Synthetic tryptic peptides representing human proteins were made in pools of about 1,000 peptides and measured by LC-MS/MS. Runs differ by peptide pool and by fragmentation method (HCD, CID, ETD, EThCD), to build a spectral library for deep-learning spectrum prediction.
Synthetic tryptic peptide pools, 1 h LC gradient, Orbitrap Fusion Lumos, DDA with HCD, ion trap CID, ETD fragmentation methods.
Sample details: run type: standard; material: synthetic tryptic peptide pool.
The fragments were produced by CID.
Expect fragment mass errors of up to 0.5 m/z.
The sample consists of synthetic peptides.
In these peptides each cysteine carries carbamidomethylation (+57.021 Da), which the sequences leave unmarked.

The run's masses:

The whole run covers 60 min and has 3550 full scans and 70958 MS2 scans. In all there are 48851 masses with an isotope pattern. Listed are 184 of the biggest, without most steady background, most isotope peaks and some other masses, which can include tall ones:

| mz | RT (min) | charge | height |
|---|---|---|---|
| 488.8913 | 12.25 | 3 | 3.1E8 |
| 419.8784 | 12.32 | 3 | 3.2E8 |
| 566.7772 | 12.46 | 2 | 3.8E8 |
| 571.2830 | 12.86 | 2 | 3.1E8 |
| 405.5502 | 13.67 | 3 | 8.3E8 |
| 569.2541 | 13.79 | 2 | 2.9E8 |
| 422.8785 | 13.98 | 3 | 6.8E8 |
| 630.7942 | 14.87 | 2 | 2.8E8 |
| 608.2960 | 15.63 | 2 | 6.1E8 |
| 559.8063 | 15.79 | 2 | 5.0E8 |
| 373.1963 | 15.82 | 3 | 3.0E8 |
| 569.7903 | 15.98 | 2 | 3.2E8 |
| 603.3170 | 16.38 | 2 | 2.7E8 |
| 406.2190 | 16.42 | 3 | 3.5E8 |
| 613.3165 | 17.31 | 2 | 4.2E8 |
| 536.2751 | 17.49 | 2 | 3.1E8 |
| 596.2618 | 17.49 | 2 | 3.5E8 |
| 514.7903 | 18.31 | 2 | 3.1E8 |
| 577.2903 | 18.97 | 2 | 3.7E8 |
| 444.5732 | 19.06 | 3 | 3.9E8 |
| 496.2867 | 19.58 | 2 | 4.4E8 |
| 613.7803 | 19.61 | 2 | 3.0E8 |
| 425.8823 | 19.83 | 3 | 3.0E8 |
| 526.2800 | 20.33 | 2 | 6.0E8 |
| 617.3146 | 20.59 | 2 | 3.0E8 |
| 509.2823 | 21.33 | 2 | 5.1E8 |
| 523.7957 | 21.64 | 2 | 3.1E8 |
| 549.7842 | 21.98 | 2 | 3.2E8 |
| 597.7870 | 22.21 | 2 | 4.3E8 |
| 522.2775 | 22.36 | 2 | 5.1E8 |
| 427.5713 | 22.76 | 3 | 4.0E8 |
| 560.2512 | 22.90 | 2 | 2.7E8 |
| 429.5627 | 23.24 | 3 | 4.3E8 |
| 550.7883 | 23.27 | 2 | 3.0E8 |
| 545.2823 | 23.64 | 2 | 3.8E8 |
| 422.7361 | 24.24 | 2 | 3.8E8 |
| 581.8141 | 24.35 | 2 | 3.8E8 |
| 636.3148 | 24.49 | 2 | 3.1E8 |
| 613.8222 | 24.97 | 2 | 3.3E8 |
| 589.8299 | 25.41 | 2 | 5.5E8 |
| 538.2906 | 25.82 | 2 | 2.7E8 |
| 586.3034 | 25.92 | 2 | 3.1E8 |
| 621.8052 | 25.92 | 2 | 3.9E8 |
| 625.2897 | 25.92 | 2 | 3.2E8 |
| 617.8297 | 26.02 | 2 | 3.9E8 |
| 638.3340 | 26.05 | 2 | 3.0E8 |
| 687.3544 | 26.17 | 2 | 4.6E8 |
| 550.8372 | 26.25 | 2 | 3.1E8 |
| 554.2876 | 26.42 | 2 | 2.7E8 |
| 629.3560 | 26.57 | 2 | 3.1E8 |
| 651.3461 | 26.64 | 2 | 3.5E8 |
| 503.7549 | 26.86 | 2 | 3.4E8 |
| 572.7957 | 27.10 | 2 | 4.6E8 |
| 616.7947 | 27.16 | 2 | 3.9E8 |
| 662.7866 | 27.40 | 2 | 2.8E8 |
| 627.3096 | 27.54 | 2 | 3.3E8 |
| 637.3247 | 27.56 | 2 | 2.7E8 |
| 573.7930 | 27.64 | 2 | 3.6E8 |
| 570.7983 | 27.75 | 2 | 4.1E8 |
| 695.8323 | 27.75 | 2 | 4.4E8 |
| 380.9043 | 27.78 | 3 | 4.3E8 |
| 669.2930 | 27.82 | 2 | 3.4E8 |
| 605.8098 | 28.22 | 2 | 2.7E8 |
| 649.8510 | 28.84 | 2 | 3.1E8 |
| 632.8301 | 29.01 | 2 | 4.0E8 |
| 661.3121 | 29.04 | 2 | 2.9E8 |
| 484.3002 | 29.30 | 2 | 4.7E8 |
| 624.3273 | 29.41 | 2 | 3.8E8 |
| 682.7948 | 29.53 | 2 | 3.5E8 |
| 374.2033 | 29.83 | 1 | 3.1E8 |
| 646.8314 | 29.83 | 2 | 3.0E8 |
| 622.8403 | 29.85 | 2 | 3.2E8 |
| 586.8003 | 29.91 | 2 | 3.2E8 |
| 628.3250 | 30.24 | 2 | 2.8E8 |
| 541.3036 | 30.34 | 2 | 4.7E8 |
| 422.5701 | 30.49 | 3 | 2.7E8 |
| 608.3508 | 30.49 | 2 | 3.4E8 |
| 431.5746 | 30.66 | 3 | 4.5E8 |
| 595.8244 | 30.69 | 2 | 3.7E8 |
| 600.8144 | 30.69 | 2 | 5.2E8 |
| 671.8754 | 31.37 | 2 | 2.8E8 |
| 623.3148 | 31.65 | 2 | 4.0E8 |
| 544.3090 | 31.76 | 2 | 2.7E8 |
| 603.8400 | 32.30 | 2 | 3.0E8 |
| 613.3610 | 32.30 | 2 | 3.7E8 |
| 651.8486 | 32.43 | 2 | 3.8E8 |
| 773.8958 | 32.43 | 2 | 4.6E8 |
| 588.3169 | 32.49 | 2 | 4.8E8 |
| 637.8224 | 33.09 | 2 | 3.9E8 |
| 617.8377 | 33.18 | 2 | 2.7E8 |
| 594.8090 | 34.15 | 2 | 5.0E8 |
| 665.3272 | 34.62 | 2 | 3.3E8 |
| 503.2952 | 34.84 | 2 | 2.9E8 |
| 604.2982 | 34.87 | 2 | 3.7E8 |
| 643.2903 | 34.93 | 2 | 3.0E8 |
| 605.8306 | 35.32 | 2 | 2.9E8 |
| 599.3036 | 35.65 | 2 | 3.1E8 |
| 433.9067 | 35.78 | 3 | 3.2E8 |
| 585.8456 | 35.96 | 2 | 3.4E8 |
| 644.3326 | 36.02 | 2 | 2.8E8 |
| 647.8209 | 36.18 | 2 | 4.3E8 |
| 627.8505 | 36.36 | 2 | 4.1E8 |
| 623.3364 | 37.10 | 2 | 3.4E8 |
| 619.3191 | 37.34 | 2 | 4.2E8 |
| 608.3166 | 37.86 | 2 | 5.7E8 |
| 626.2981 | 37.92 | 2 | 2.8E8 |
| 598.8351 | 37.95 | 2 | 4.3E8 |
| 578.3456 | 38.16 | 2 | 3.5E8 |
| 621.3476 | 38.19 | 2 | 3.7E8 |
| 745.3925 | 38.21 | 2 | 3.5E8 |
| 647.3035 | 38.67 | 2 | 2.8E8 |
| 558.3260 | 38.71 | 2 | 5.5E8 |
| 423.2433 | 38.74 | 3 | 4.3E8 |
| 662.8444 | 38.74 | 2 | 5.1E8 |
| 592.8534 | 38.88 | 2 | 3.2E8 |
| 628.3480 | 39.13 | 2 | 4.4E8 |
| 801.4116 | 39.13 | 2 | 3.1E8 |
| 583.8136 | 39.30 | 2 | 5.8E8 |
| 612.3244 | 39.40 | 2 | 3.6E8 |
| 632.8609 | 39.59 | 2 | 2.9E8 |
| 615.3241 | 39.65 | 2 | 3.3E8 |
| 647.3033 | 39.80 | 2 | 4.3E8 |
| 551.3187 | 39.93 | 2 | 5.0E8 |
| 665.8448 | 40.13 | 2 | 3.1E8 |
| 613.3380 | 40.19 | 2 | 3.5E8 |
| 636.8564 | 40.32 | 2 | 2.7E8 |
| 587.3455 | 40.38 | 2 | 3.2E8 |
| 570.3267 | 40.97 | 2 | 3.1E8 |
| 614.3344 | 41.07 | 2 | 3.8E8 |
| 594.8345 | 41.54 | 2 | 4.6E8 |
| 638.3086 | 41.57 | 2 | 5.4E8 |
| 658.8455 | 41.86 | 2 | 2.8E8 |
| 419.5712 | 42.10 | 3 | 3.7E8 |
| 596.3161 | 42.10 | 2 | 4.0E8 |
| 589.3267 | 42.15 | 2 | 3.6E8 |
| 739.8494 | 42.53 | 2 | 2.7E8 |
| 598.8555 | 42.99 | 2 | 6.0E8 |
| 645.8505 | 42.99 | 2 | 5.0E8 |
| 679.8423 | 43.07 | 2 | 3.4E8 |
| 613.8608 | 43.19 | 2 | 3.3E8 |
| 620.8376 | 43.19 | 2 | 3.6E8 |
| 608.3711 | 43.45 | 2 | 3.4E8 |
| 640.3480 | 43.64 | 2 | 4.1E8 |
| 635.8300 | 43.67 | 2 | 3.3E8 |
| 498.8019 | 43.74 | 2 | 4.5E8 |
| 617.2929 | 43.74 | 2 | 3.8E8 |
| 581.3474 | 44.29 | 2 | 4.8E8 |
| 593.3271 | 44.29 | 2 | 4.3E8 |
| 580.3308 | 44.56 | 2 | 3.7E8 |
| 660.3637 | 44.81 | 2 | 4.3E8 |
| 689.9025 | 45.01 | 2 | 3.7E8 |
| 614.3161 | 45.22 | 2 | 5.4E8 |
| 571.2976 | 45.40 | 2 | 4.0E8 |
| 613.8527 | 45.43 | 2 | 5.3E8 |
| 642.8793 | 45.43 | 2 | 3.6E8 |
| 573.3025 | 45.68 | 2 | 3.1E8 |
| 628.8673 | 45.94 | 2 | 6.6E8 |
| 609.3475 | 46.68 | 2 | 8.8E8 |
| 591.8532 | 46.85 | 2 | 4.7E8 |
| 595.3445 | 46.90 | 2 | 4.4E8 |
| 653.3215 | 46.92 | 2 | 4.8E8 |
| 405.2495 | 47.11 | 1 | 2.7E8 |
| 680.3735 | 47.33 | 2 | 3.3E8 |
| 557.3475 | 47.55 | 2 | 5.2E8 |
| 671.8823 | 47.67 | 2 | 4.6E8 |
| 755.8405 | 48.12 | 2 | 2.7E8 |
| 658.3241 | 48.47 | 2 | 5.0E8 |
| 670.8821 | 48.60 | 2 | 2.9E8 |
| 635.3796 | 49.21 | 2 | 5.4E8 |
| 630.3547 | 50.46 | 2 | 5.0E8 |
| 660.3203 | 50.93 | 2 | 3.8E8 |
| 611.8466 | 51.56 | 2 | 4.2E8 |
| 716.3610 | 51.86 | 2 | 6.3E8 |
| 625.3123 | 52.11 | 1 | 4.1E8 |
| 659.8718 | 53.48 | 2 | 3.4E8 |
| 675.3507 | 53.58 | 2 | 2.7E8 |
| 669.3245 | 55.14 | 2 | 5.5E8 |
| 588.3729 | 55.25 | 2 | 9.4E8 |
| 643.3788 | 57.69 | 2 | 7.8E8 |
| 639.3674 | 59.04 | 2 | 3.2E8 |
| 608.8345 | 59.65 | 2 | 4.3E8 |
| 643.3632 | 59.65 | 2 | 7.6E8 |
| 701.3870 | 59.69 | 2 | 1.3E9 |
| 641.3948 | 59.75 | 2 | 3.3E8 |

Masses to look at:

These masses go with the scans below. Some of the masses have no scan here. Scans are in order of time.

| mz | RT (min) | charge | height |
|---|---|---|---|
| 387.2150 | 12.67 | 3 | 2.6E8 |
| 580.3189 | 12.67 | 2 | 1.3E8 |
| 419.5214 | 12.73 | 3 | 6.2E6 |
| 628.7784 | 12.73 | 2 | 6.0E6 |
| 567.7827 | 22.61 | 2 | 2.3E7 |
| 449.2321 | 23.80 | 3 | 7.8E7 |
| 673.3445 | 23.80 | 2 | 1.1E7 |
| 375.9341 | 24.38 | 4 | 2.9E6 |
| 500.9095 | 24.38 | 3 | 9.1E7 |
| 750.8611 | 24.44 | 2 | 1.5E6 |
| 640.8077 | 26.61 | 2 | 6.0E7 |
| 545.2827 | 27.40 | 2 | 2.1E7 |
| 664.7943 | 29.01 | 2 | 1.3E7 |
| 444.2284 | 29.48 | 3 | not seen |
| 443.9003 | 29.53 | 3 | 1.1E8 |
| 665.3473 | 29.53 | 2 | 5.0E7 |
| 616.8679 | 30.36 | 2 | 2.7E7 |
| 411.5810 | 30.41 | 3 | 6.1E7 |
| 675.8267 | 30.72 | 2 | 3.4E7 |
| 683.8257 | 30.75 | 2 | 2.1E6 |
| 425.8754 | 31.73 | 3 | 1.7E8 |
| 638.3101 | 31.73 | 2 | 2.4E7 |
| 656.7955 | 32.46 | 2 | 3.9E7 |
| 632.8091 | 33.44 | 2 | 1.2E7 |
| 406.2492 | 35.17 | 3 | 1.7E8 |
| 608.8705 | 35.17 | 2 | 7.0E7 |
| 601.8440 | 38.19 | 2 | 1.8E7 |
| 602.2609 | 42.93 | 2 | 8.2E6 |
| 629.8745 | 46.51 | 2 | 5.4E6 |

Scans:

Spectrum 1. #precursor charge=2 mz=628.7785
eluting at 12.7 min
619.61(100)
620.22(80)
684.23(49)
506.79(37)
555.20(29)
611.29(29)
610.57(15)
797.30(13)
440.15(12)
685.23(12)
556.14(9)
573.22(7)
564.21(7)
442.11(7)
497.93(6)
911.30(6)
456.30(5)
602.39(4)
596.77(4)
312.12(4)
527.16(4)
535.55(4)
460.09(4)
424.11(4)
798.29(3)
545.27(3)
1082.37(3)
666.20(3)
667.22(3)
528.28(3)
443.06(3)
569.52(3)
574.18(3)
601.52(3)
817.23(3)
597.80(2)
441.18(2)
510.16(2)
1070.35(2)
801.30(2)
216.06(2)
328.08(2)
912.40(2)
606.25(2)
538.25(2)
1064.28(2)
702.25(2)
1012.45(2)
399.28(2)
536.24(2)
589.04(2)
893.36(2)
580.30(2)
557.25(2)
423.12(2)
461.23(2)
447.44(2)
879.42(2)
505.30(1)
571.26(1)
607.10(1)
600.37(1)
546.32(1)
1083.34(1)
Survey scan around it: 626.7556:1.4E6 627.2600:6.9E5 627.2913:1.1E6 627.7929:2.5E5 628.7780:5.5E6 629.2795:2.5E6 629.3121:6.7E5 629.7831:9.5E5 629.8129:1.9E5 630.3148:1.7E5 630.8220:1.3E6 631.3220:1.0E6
Fragment matches: 312.12 (y2), 440.15 (y3), 555.20 (y4), 684.23 (y5), 797.30 (y6), 911.30 (y7), 456.30 (y7++), 506.79 (y8++), 564.21 (y9++), 460.09 (b4), 573.22 (b5), 702.25 (b6), 817.23 (b7), 1082.37 (b9), 666.20 (y5-H2O), 328.08 (b3-H2O), 442.11 (b4-H2O), 545.27 (a5), 619.61 (precursor-H2O++), 441.18 (y3 isotope), 461.23 (b4 isotope), 574.18 (b5 isotope), 798.29 (y6 isotope), 912.40 (y7 isotope), 1083.34 (b9 isotope)
Top hit: EDTNIEDQHR - 0.99

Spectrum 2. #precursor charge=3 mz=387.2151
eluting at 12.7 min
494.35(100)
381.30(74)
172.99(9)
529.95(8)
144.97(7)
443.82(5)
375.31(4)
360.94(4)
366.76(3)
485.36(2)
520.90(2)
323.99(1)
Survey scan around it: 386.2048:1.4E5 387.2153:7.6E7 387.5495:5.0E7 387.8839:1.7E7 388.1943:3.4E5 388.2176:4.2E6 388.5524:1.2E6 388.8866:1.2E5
Fragment matches: 494.35 (y10++), 529.95 (y11++), 172.99 (b2), 144.97 (a2), 381.30 (precursor-H2O+++)
Top hit: TATGLGSKEAPK - 0.90

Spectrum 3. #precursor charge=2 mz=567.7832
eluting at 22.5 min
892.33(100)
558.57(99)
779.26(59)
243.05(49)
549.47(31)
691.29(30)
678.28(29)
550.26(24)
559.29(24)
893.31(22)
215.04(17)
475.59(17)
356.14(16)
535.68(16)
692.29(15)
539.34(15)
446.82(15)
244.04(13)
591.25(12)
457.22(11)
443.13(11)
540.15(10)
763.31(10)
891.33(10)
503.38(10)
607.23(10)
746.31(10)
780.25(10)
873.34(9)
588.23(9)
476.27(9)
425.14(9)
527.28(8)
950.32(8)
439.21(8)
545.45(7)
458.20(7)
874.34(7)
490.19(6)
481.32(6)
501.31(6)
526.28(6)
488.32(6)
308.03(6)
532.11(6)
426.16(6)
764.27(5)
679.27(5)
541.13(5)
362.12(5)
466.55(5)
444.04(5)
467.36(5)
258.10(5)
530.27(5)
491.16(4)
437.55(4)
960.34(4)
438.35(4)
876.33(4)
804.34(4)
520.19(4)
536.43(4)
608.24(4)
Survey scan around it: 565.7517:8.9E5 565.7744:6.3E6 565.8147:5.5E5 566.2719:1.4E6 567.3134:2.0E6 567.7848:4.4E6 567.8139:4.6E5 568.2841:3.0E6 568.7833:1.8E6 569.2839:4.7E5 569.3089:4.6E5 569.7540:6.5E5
Fragment matches: 476.27 (y4), 591.25 (y5), 678.28 (y6), 779.26 (y7), 892.33 (y8), 446.82 (y8++), 503.38 (y9++), 243.05 (b2), 356.14 (b3), 457.22 (b4), 960.34 (b9), 439.21 (b4-H2O), 526.28 (b5-H2O), 215.04 (a2), 558.57 (precursor-H2O++), 679.27 (y6 isotope), 780.25 (y7 isotope), 893.31 (y8 isotope)
Top hit: EIITSDTAER - 0.99

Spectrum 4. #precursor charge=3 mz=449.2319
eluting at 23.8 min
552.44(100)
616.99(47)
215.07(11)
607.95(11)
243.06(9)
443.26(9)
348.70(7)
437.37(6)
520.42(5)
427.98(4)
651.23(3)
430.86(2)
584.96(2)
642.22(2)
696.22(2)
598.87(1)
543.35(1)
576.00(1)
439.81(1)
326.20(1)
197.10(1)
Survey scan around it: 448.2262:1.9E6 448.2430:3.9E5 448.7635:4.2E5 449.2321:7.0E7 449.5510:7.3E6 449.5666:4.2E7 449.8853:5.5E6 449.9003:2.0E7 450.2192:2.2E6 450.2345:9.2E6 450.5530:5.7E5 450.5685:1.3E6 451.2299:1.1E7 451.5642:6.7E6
Fragment matches: 642.22 (y5), 552.44 (y9++), 616.99 (y10++), 243.06 (b2), 607.95 (y10-H2O++), 215.07 (a2), 443.26 (precursor-H2O+++)
Top hit: LESM(+15.99)VKNAFYK - 0.90

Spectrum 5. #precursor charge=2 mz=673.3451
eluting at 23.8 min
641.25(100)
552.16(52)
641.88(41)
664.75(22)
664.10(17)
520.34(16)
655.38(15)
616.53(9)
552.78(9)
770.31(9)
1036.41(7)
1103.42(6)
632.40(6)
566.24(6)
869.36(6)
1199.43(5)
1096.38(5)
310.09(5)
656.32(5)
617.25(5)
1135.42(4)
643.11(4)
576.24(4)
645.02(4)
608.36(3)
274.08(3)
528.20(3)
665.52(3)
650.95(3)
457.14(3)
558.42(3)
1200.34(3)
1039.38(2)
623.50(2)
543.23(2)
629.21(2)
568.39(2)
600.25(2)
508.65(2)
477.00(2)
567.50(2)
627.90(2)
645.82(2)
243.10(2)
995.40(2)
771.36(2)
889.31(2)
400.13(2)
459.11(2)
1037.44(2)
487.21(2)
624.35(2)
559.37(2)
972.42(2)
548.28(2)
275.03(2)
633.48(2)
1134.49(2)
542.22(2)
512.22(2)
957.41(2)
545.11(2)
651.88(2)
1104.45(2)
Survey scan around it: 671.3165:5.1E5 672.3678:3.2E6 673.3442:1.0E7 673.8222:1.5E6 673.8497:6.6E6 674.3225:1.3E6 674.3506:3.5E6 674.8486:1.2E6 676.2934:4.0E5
The same neutral mass as scan 4, at another charge and at about the same time. The peaks in common include that scan's b2, y9++ and y10++.
Fragment matches: 310.09 (y2), 457.14 (y3), 528.20 (y4), 770.31 (y6), 869.36 (y7), 508.65 (y8++), 1103.42 (y9), 552.16 (y9++), 616.53 (y10++), 243.10 (b2), 477.00 (b4), 576.24 (b5), 889.31 (b8), 1036.41 (b9), 1199.43 (b10), 459.11 (b4-H2O), 664.10 (precursor-H2O++), 771.36 (y6 isotope), 1037.44 (b9 isotope), 1104.45 (y9 isotope), 1200.34 (b10 isotope)
Top hit: LESM(+15.99)VKNAFYK - 0.99

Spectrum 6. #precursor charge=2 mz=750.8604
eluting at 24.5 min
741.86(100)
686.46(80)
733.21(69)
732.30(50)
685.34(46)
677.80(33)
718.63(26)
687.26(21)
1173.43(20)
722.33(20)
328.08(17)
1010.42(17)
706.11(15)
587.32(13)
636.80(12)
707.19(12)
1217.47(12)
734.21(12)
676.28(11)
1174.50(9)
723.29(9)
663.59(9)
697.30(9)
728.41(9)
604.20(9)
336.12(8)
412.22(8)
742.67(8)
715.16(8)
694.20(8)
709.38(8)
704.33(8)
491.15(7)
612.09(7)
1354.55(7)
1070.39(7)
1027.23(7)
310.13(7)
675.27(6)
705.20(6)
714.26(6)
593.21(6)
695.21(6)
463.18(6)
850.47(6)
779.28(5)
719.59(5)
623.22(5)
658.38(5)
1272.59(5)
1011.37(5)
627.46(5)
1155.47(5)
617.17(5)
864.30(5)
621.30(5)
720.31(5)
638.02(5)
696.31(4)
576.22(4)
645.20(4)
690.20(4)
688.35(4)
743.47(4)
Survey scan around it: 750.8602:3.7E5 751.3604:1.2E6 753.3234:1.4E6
Fragment matches: 722.33 (y5), 850.47 (y6), 1010.42 (y7), 1173.43 (y8), 587.32 (y8++), 1272.59 (y9), 636.80 (y9++), 685.34 (y10++), 328.08 (b3), 491.15 (b4), 779.28 (b6), 1070.39 (b8), 1217.47 (b9), 1354.55 (b10), 677.80 (b10++), 704.33 (y5-H2O), 1155.47 (y8-H2O), 310.13 (b3-H2O), 463.18 (a4), 623.22 (a5), 741.86 (precursor-H2O++), 723.29 (y5 isotope), 1011.37 (y7 isotope), 1174.50 (y8 isotope)
Top hit: MPVYCKYQFHK - 0.99

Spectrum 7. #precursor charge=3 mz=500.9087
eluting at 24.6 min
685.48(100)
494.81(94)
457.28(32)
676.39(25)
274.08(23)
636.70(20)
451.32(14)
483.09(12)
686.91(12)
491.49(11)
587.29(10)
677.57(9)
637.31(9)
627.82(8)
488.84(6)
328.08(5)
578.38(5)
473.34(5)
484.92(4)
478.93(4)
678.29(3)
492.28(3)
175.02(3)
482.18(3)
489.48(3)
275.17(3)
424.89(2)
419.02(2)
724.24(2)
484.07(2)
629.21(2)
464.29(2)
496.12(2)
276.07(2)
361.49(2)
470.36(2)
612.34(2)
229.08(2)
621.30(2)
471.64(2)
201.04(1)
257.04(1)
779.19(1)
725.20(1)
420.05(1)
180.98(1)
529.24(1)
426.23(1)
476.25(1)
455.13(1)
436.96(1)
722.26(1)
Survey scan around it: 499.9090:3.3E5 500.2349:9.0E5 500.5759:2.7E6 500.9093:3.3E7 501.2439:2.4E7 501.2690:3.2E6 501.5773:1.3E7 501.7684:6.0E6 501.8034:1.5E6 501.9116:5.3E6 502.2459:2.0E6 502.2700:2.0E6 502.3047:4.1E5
Same neutral mass as scan 6, in a different charge state and at about the same time. The peaks in common include that scan's b3, y8++, y9++ and y10++.
Fragment matches: 587.29 (y8++), 636.70 (y9++), 685.48 (y10++), 457.28 (y10+++), 328.08 (b3), 473.34 (b4-H2O), 494.81 (precursor-H2O+++)
Top hit: MPVYCKYQFHK - 0.99

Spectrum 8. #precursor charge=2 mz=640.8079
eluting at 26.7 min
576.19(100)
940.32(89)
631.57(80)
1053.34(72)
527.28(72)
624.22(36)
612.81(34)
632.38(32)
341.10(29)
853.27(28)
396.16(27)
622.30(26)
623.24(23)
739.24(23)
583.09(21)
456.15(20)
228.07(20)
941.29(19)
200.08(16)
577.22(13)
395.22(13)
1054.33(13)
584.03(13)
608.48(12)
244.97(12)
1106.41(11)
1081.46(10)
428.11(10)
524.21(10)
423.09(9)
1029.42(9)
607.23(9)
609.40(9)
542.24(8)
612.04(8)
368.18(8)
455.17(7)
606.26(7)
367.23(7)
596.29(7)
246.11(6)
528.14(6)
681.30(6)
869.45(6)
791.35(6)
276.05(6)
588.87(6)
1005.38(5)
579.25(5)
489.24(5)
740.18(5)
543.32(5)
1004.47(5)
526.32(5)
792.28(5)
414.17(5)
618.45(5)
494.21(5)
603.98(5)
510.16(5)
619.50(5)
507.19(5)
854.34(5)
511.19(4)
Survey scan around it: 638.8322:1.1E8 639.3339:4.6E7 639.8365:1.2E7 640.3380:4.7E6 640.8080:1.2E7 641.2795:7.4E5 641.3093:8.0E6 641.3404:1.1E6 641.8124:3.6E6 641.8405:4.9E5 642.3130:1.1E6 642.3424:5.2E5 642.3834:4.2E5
Fragment matches: 276.05 (y2), 423.09 (y3), 583.09 (y4), 739.24 (y6), 853.27 (y7), 940.32 (y8), 1053.34 (y9), 527.28 (y9++), 228.07 (b2), 341.10 (b3), 428.11 (b4), 542.24 (b5), 1005.38 (b9), 1106.41 (b10), 524.21 (b5-H2O), 624.22 (b6-NH3), 681.30 (b7-NH3), 200.08 (a2), 631.57 (precursor-H2O++), 740.18 (y6 isotope), 854.34 (y7 isotope), 941.29 (y8 isotope), 1054.33 (y9 isotope)
Top hit: NIISNVGCM(+15.99)TR - 0.99

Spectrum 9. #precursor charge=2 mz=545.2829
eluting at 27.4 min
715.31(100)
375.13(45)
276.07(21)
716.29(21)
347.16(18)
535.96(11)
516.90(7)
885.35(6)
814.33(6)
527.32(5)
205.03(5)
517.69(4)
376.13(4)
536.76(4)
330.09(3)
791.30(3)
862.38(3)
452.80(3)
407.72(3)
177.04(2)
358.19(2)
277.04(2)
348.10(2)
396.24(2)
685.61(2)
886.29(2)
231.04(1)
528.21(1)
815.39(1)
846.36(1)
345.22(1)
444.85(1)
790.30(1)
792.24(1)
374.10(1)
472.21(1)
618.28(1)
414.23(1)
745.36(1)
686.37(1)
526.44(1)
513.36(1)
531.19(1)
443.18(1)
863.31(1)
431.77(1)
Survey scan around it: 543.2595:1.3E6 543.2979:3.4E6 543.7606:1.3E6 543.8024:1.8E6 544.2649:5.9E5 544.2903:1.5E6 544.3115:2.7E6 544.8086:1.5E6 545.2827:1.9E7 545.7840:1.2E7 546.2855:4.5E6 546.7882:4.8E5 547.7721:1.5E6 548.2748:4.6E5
Fragment matches: 715.31 (y7), 814.33 (y8), 407.72 (y8++), 885.35 (y9), 516.90 (y10++), 205.03 (b2), 276.07 (b3), 375.13 (b4), 177.04 (a2), 347.16 (a4), 535.96 (precursor-H2O++), 376.13 (b4 isotope), 716.29 (y7 isotope), 815.39 (y8 isotope), 886.29 (y9 isotope)
Top hit: GFAVPSGETPK - 0.99

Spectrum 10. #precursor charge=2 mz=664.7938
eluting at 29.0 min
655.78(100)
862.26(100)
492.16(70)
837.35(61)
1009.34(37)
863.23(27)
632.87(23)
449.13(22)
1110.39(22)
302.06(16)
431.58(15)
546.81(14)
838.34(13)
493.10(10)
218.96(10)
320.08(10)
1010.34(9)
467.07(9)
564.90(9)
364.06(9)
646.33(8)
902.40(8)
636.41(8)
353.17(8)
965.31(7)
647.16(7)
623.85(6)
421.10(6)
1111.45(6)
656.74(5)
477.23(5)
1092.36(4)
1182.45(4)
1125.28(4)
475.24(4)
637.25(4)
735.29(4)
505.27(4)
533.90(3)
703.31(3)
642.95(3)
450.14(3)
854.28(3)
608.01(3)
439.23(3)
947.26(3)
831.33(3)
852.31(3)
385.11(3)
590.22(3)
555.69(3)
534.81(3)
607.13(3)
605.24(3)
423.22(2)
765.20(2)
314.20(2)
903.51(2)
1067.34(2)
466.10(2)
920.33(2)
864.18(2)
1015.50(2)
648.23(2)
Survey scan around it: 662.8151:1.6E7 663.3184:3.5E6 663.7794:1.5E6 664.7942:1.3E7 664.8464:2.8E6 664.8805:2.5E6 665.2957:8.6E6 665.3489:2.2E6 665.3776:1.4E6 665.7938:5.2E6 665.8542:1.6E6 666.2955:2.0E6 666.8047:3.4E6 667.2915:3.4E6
Fragment matches: 364.06 (y3), 477.23 (y4), 605.24 (y5), 765.20 (y6), 862.26 (y7), 431.58 (y7++), 1009.34 (y8), 505.27 (y8++), 1110.39 (y9), 555.69 (y9++), 218.96 (b2), 320.08 (b3), 467.07 (b4), 852.31 (b7), 965.31 (b8), 1125.28 (b9), 1182.45 (b10), 1092.36 (y9-H2O), 546.81 (y9-H2O++), 302.06 (b3-H2O), 449.13 (b4-H2O), 947.26 (b8-H2O), 655.78 (precursor-H2O++), 450.14 (b4-H2O isotope), 863.23 (y7 isotope), 1010.34 (y8 isotope), 1111.45 (y9 isotope)
Top hit: M(+15.99)ATFPCQLCGK - 0.99

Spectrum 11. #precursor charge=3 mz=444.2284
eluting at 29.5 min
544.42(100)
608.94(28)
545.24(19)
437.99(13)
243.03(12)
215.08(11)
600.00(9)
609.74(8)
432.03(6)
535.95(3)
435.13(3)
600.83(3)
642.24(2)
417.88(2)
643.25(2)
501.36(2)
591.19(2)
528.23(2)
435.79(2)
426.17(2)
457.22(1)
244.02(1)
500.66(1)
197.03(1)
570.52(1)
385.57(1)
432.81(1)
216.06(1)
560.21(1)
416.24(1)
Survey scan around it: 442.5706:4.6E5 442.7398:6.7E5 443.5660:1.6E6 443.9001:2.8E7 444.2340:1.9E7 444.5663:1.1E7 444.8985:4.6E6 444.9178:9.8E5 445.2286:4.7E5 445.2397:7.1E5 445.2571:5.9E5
Fragment matches: 544.42 (y9++), 243.03 (b2), 437.99 (b8++), 535.95 (y9-H2O++), 215.08 (a2)
Top hit: LESMVKN(+0.98)AFYK - 0.90

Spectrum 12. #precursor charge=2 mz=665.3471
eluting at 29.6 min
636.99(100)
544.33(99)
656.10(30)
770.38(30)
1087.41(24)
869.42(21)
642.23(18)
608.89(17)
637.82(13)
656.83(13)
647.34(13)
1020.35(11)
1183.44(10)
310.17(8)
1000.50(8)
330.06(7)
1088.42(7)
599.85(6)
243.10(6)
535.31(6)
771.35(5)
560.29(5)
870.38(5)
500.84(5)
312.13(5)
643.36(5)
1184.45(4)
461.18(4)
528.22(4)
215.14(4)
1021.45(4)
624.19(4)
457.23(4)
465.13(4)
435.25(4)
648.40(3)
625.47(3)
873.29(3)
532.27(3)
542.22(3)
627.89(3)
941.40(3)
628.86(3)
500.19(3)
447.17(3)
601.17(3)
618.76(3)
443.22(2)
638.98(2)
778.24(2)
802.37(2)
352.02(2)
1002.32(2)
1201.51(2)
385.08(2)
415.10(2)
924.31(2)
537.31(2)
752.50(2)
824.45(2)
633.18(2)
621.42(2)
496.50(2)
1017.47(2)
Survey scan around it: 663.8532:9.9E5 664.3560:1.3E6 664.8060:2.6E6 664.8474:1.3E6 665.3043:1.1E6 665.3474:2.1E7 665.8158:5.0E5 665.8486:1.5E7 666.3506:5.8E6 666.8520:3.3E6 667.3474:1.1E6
Relative to scan 4, this peptide measures about 15.99 Da lighter. Recurring here: scan 4's b2 and y5. Shifted by that mass, divided by the ion's charge: scan 4's y9++ to 544.33, y10++ to 608.89.
Fragment matches: 310.17 (y2), 457.23 (y3), 528.22 (y4), 642.23 (y5), 770.38 (y6), 869.42 (y7), 435.25 (y7++), 1000.50 (y8), 500.84 (y8++), 1087.41 (y9), 544.33 (y9++), 608.89 (y10++), 243.10 (b2), 330.06 (b3), 461.18 (b4), 560.29 (b5), 802.37 (b7), 873.29 (b8), 1020.35 (b9), 1183.44 (b10), 312.13 (b3-H2O), 443.22 (b4-H2O), 542.22 (b5-H2O), 215.14 (a2), 532.27 (a5), 656.10 (precursor-H2O++), 643.36 (y5 isotope), 771.35 (y6 isotope), 870.38 (y7 isotope), 1021.45 (b9 isotope), 1088.42 (y9 isotope), 1184.45 (b10 isotope)
Top hit: LESMVKNAFYK - 0.99

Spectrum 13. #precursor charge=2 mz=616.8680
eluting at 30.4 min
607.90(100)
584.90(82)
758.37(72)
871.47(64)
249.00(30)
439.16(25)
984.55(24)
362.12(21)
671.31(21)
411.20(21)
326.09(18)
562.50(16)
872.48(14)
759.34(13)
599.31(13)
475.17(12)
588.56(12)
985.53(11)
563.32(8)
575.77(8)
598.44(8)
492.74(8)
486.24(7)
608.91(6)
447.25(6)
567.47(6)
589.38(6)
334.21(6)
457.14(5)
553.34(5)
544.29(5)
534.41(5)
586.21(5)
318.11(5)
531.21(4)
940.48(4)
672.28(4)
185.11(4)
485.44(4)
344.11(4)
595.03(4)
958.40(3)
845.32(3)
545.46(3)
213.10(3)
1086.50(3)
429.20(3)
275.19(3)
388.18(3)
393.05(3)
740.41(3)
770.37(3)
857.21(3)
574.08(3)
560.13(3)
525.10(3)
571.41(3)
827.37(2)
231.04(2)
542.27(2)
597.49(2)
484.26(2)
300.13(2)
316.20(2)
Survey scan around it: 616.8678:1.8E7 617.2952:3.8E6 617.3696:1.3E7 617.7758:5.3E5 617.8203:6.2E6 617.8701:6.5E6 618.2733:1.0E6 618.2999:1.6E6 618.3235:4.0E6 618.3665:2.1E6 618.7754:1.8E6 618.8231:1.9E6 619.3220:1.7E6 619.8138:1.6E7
Fragment matches: 275.19 (y2), 388.18 (y3), 671.31 (y6), 758.37 (y7), 871.47 (y8), 984.55 (y9), 492.74 (y9++), 249.00 (b2), 362.12 (b3), 475.17 (b4), 845.32 (b8), 958.40 (b9), 1086.50 (b10), 740.41 (y7-H2O), 231.04 (b2-H2O), 344.11 (b3-H2O), 457.14 (b4-H2O), 544.29 (b5-H2O), 827.37 (b8-H2O), 940.48 (b9-H2O), 334.21 (a3), 447.25 (a4), 607.90 (precursor-H2O++), 672.28 (y6 isotope), 759.34 (y7 isotope), 872.48 (y8 isotope), 985.53 (y9 isotope)
Top hit: M(+15.99)TLISPSVLKK - 0.99

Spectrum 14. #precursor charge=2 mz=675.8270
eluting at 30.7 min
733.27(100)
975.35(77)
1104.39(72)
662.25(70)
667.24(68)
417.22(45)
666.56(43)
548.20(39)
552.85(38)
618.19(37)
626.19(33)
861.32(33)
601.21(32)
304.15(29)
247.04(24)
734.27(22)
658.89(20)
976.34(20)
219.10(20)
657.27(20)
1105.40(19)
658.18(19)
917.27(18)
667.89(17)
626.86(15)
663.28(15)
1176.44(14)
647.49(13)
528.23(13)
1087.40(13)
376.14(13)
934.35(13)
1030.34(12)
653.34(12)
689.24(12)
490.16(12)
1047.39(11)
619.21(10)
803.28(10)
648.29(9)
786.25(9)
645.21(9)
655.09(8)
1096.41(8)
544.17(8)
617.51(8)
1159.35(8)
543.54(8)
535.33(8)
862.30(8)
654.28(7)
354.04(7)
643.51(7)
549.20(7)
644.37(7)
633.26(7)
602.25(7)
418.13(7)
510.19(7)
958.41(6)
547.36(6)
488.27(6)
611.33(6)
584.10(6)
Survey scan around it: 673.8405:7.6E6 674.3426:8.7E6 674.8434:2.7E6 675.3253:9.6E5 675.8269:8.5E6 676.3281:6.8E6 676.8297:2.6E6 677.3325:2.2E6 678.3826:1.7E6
Fragment matches: 304.15 (y2), 417.22 (y3), 548.20 (y4), 662.25 (y5), 733.27 (y6), 861.32 (y7), 975.35 (y8), 488.27 (y8++), 1104.39 (y9), 552.85 (y9++), 626.19 (y10++), 247.04 (b2), 376.14 (b3), 490.16 (b4), 618.19 (b5), 689.24 (b6), 803.28 (b7), 934.35 (b8), 1047.39 (b9), 1176.44 (b10), 645.21 (y5-NH3), 958.41 (y8-NH3), 1087.40 (y9-NH3), 601.21 (b5-NH3), 786.25 (b7-NH3), 917.27 (b8-NH3), 1030.34 (b9-NH3), 1159.35 (b10-NH3), 219.10 (a2), 666.56 (precursor-H2O++), 418.13 (y3 isotope), 549.20 (y4 isotope), 602.25 (b5-NH3 isotope), 619.21 (b5 isotope), 663.28 (y5 isotope), 734.27 (y6 isotope), 862.30 (y7 isotope), 976.34 (y8 isotope), 1105.40 (y9 isotope)
Top hit: VFENQANMLER - 0.99

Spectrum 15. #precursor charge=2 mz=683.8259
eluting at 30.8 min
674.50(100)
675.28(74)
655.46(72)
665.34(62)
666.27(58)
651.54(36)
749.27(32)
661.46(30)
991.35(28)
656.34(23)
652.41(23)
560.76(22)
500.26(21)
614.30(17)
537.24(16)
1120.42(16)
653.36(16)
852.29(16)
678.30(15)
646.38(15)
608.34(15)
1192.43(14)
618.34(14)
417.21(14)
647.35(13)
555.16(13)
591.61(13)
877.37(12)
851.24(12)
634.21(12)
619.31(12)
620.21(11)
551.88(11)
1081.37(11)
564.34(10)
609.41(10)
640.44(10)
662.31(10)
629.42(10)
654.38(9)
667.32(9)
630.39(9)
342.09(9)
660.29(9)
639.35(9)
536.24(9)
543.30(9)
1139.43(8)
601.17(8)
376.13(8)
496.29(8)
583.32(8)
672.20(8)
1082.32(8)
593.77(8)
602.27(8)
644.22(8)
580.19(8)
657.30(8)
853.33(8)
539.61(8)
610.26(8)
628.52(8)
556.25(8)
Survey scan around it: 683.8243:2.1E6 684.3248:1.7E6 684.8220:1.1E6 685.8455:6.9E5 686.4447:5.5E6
Relative to scan 14, this peptide measures about 16.00 Da heavier. Shared peaks include scan 14's b3, b5 and y3. Moved by the same mass: that scan's b10 to 1192.43, y4 to 564.34, y5 to 678.30, y6 to 749.27, y7 to 877.37.
Fragment matches: 417.21 (y3), 564.34 (y4), 678.30 (y5), 749.27 (y6), 877.37 (y7), 991.35 (y8), 496.29 (y8++), 1120.42 (y9), 560.76 (y9++), 634.21 (y10++), 376.13 (b3), 618.34 (b5), 1192.43 (b10), 601.17 (b5-NH3), 672.20 (b6-NH3), 674.50 (precursor-H2O++)
Top hit: VFENQANM(+15.99)LER - 0.99

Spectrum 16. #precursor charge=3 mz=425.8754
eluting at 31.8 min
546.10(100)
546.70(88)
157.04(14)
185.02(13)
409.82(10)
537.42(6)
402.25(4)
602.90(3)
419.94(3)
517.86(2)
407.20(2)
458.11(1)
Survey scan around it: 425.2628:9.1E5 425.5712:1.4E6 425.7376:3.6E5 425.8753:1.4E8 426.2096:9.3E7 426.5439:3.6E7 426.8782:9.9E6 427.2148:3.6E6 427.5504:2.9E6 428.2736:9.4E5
Fragment matches: 409.82 (y6++), 546.10 (y9++), 602.90 (y10++), 402.25 (y10+++), 185.02 (b2), 458.11 (b5), 157.04 (a2 or y1-H2O)
Top hit: ALGSEPHFFDR - 0.99

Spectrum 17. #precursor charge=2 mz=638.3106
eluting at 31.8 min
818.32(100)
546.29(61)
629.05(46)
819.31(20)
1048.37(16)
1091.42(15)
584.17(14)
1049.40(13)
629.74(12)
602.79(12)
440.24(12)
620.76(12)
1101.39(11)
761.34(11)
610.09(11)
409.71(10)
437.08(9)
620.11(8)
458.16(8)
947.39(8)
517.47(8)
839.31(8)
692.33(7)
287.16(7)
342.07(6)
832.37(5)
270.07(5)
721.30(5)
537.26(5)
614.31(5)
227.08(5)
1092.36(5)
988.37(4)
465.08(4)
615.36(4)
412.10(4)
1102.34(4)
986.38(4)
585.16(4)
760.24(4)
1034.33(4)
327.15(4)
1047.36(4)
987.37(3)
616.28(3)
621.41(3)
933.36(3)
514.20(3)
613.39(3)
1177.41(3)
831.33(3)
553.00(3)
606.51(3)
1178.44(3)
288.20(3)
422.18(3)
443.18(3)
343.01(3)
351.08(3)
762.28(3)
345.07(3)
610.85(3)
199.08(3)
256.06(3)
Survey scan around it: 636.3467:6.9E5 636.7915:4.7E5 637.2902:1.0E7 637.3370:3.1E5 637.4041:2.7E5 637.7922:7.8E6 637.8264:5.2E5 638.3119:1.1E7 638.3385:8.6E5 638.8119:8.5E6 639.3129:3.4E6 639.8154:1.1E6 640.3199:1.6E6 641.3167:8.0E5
Same neutral mass as scan 16, in a different charge state and at about the same time. Recurring here: scan 16's b5, y6++, y9++ and y10++.
Fragment matches: 437.08 (y3), 584.17 (y4), 721.30 (y5), 818.32 (y6), 409.71 (y6++), 947.39 (y7), 1034.33 (y8), 1091.42 (y9), 546.29 (y9++), 602.79 (y10++), 458.16 (b5), 692.33 (b7), 839.31 (b8), 986.38 (b9), 1101.39 (b10), 440.24 (b5-H2O), 629.05 (precursor-H2O++), 585.16 (y4 isotope), 819.31 (y6 isotope), 1092.36 (y9 isotope), 1102.34 (b10 isotope)
Top hit: ALGSEPHFFDR - 0.99

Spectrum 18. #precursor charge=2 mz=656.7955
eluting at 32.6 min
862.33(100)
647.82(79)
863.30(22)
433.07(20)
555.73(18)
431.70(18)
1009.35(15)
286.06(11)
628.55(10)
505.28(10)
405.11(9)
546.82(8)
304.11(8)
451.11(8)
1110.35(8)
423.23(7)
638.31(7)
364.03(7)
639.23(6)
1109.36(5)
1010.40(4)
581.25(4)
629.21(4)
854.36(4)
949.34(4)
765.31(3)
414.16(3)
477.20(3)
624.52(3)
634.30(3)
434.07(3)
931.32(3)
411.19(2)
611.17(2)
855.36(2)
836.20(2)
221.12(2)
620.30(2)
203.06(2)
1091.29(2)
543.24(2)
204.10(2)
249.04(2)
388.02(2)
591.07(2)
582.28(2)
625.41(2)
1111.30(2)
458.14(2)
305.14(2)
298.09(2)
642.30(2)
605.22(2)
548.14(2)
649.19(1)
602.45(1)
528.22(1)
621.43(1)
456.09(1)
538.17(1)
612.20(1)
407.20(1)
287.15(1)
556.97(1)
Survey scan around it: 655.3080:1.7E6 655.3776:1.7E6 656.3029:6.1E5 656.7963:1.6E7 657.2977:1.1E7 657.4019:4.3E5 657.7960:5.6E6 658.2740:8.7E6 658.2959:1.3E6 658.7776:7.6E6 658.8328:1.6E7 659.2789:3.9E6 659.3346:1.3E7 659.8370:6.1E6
Compared with scan 10, the neutral mass is about 16.00 Da lighter. Recurring here: scan 10's y4, y6, y7, y7++, y8, y8++, y9 and y9++. Shifted by that mass: that scan's b3 to 304.11, b4 to 451.11, b7 to 836.20, b8 to 949.34, b9 to 1109.36.
Fragment matches: 364.03 (y3), 477.20 (y4), 765.31 (y6), 862.33 (y7), 431.70 (y7++), 1009.35 (y8), 505.28 (y8++), 1110.35 (y9), 555.73 (y9++), 304.11 (b3), 451.11 (b4), 548.14 (b5), 836.20 (b7), 949.34 (b8), 1109.36 (b9), 546.82 (y9-H2O++), 286.06 (b3-H2O), 433.07 (b4-H2O), 931.32 (b8-H2O), 647.82 (precursor-H2O++), 863.30 (y7 isotope), 1010.40 (y8 isotope), 1111.30 (y9 isotope)
Top hit: MATFPCQLCGK - 0.99

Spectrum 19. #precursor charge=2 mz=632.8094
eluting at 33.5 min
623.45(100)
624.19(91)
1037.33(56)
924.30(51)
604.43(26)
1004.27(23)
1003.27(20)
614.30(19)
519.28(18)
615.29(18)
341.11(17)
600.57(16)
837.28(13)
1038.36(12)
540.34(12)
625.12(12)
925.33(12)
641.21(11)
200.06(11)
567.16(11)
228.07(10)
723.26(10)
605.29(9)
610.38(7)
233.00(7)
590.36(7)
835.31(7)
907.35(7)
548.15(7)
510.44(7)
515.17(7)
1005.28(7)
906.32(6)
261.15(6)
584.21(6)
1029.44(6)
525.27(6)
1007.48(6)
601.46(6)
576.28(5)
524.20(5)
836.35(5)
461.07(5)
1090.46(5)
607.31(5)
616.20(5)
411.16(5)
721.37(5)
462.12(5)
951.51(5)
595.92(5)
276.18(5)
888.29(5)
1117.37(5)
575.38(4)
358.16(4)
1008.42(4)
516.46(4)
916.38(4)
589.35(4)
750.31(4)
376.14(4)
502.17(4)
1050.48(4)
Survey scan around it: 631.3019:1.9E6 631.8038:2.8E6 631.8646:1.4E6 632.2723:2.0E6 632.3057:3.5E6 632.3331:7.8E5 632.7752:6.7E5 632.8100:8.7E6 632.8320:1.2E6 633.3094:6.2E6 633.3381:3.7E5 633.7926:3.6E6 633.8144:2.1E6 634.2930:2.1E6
Compared with scan 8, the neutral mass is about 16.00 Da lighter. Recurring here: that scan's b2, b3 and y2. Moved by the same mass: scan 8's b10 to 1090.46, y4 to 567.16, y6 to 723.26, y7 to 837.28, y8 to 924.30.
Fragment matches: 276.18 (y2), 567.16 (y4), 624.19 (y5), 723.26 (y6), 837.28 (y7), 924.30 (y8), 1037.33 (y9), 519.28 (y9++), 228.07 (b2), 341.11 (b3), 641.21 (b6), 1090.46 (b10), 906.32 (y8-H2O), 907.35 (y8-NH3), 411.16 (b4-NH3), 524.20 (b5-H2O), 525.27 (b5-NH3), 200.06 (a2), 623.45 (precursor-H2O++), 625.12 (y5 isotope), 925.33 (y8 isotope), 1038.36 (y9 isotope)
Top hit: NIISNVGCMTR - 0.99

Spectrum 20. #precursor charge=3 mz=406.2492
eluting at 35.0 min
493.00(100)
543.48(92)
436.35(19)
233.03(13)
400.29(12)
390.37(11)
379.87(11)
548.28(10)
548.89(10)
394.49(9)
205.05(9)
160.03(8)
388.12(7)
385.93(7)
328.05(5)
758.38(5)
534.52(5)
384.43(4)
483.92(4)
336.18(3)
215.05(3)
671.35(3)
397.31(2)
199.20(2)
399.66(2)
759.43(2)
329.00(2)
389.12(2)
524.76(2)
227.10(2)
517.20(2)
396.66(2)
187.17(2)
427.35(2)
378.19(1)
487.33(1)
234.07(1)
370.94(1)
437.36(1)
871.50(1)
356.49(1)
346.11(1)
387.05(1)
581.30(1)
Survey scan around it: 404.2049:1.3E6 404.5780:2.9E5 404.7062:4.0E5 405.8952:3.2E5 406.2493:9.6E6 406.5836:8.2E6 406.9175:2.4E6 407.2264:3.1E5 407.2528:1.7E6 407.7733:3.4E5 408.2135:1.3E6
Relative to scan 13, the neutral mass is about 16.00 Da lighter. Recurring here: that scan's y3, y6, y7 and y9++. Shifted by that mass: that scan's b2 to 233.03.
Fragment matches: 388.12 (y3), 671.35 (y6), 336.18 (y6++), 758.38 (y7), 379.87 (y7++), 436.35 (y8++), 493.00 (y9++), 543.48 (y10++), 233.03 (b2), 483.92 (y9-H2O++), 215.05 (b2-H2O), 328.05 (b3-H2O), 205.05 (a2), 400.29 (precursor-H2O+++), 389.12 (y3 isotope), 759.43 (y7 isotope)
Top hit: MTLISPSVLKK - 0.99

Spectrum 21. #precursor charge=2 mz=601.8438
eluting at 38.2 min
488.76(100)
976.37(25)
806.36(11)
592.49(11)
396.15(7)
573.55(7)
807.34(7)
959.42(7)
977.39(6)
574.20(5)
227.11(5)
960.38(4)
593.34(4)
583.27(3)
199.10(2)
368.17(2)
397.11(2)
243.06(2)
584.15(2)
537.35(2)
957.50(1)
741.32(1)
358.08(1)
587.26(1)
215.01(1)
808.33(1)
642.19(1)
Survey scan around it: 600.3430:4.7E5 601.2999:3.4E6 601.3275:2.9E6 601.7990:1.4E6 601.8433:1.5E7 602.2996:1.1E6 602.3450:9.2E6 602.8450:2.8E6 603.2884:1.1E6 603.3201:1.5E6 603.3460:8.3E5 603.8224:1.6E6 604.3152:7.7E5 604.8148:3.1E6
Fragment matches: 976.37 (y8), 488.76 (y8++), 227.11 (b2), 957.50 (b8), 959.42 (y8-NH3), 199.10 (a2), 592.49 (precursor-H2O++), 960.38 (y8-NH3 isotope), 977.39 (y8 isotope)
Top hit: IIPEEYVLAR - 0.25

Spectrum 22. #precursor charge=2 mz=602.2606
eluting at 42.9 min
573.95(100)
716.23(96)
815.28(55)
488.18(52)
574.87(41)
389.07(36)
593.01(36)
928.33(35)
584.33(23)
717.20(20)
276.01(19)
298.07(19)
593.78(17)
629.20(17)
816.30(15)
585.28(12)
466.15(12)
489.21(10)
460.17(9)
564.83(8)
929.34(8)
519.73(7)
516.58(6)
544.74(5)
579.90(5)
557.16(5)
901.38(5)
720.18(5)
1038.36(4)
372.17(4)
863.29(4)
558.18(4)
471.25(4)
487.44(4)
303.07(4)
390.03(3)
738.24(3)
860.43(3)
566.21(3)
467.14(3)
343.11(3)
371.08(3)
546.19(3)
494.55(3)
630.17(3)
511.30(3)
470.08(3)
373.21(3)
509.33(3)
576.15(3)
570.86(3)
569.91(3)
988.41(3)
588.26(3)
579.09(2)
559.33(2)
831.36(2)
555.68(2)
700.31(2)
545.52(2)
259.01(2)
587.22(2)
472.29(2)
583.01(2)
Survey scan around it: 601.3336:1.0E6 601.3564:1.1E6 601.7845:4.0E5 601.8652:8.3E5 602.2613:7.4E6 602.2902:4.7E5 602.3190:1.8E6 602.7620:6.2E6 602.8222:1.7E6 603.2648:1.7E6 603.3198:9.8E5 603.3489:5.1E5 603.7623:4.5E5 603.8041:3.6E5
Fragment matches: 303.07 (y2), 466.15 (y3), 629.20 (y4), 716.23 (y5), 815.28 (y6), 928.33 (y7), 276.01 (b2), 389.07 (b3), 488.18 (b4), 738.24 (b6), 901.38 (b7), 1038.36 (b8), 371.08 (b3-H2O), 470.08 (b4-H2O), 557.16 (b5-H2O), 720.18 (b6-H2O), 460.17 (a4), 593.01 (precursor-H2O++), 390.03 (b3 isotope), 467.14 (y3 isotope), 489.21 (b4 isotope), 630.17 (y4 isotope), 717.20 (y5 isotope), 816.30 (y6 isotope), 929.34 (y7 isotope)
Top hit: DCLVSYYHF - 0.99

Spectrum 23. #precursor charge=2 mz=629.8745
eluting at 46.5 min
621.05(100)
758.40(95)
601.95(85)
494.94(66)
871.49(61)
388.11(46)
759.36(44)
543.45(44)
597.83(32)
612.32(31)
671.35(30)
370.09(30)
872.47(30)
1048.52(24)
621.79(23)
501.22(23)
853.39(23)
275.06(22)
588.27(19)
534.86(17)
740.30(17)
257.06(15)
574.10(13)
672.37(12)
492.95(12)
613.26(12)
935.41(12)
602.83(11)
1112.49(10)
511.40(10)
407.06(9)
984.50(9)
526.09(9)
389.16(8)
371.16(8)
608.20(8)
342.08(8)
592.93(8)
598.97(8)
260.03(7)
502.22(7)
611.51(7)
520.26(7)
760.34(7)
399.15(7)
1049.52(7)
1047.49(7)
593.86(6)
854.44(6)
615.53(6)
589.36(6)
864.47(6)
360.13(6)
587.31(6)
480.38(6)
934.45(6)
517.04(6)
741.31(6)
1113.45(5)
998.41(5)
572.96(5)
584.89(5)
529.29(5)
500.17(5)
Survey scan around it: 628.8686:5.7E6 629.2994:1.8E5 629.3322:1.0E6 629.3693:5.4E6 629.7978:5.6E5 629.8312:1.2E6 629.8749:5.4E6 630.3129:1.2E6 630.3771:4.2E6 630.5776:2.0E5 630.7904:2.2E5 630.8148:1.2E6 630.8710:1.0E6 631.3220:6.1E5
Against scan 13, the neutral mass is about 26.01 Da heavier. Recurring here: scan 13's y6, y7, y8 and y9++. Shifted by that mass: scan 13's b3 to 388.11, b4 to 501.22, b10 to 1112.49.
Fragment matches: 671.35 (y6), 758.40 (y7), 871.49 (y8), 492.95 (y9++), 543.45 (y10++), 388.11 (b3), 501.22 (b4), 588.27 (b5), 1112.49 (b10), 740.30 (y7-H2O), 257.06 (b2-H2O), 370.09 (b3-H2O), 853.39 (b8-H2O), 360.13 (a3), 275.06 (b2 or y2), 984.50 (b9 or y9), 621.05 (precursor-H2O++), 389.16 (b3 isotope), 502.22 (b4 isotope), 589.36 (b5 isotope), 672.37 (y6 isotope), 759.36 (y7 isotope), 872.47 (y8 isotope), 1113.45 (b10 isotope)
Top hit: (+26.02)-M(+15.99)TLISPSVLKK - 0.90

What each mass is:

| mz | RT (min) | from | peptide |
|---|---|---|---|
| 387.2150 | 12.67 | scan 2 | TATGLGSKEAPK |
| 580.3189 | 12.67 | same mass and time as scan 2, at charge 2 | TATGLGSKEAPK |
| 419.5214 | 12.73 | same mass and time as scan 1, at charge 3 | EDTNIEDQHR |
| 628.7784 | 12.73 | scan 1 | EDTNIEDQHR |
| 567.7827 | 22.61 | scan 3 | EIITSDTAER |
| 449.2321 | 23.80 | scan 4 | LESM(+15.99)VKNAFYK |
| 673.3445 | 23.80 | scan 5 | LESM(+15.99)VKNAFYK |
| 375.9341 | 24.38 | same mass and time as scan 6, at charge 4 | MPVYCKYQFHK |
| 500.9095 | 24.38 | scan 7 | MPVYCKYQFHK |
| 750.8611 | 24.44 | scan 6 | MPVYCKYQFHK |
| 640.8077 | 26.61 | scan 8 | NIISNVGCM(+15.99)TR |
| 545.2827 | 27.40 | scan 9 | GFAVPSGETPK |
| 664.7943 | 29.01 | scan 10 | M(+15.99)ATFPCQLCGK |
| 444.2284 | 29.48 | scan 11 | LESMVKN(+0.98)AFYK |
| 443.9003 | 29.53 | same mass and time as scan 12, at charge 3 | LESMVKNAFYK |
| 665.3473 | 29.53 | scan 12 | LESMVKNAFYK |
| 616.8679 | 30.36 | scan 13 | M(+15.99)TLISPSVLKK |
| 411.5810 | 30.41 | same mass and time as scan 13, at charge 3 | M(+15.99)TLISPSVLKK |
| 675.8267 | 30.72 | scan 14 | VFENQANMLER |
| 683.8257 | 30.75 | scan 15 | VFENQANM(+15.99)LER |
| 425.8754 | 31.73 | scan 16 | ALGSEPHFFDR |
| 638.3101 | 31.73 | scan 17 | ALGSEPHFFDR |
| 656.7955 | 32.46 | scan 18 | MATFPCQLCGK |
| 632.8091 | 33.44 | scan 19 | NIISNVGCMTR |
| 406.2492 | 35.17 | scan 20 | MTLISPSVLKK |
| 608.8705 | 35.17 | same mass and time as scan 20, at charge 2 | MTLISPSVLKK |
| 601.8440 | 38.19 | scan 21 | IIPEEYVLAR (only a guess) |
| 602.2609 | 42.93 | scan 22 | DCLVSYYHF |
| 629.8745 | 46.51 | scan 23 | (+26.02)-M(+15.99)TLISPSVLKK |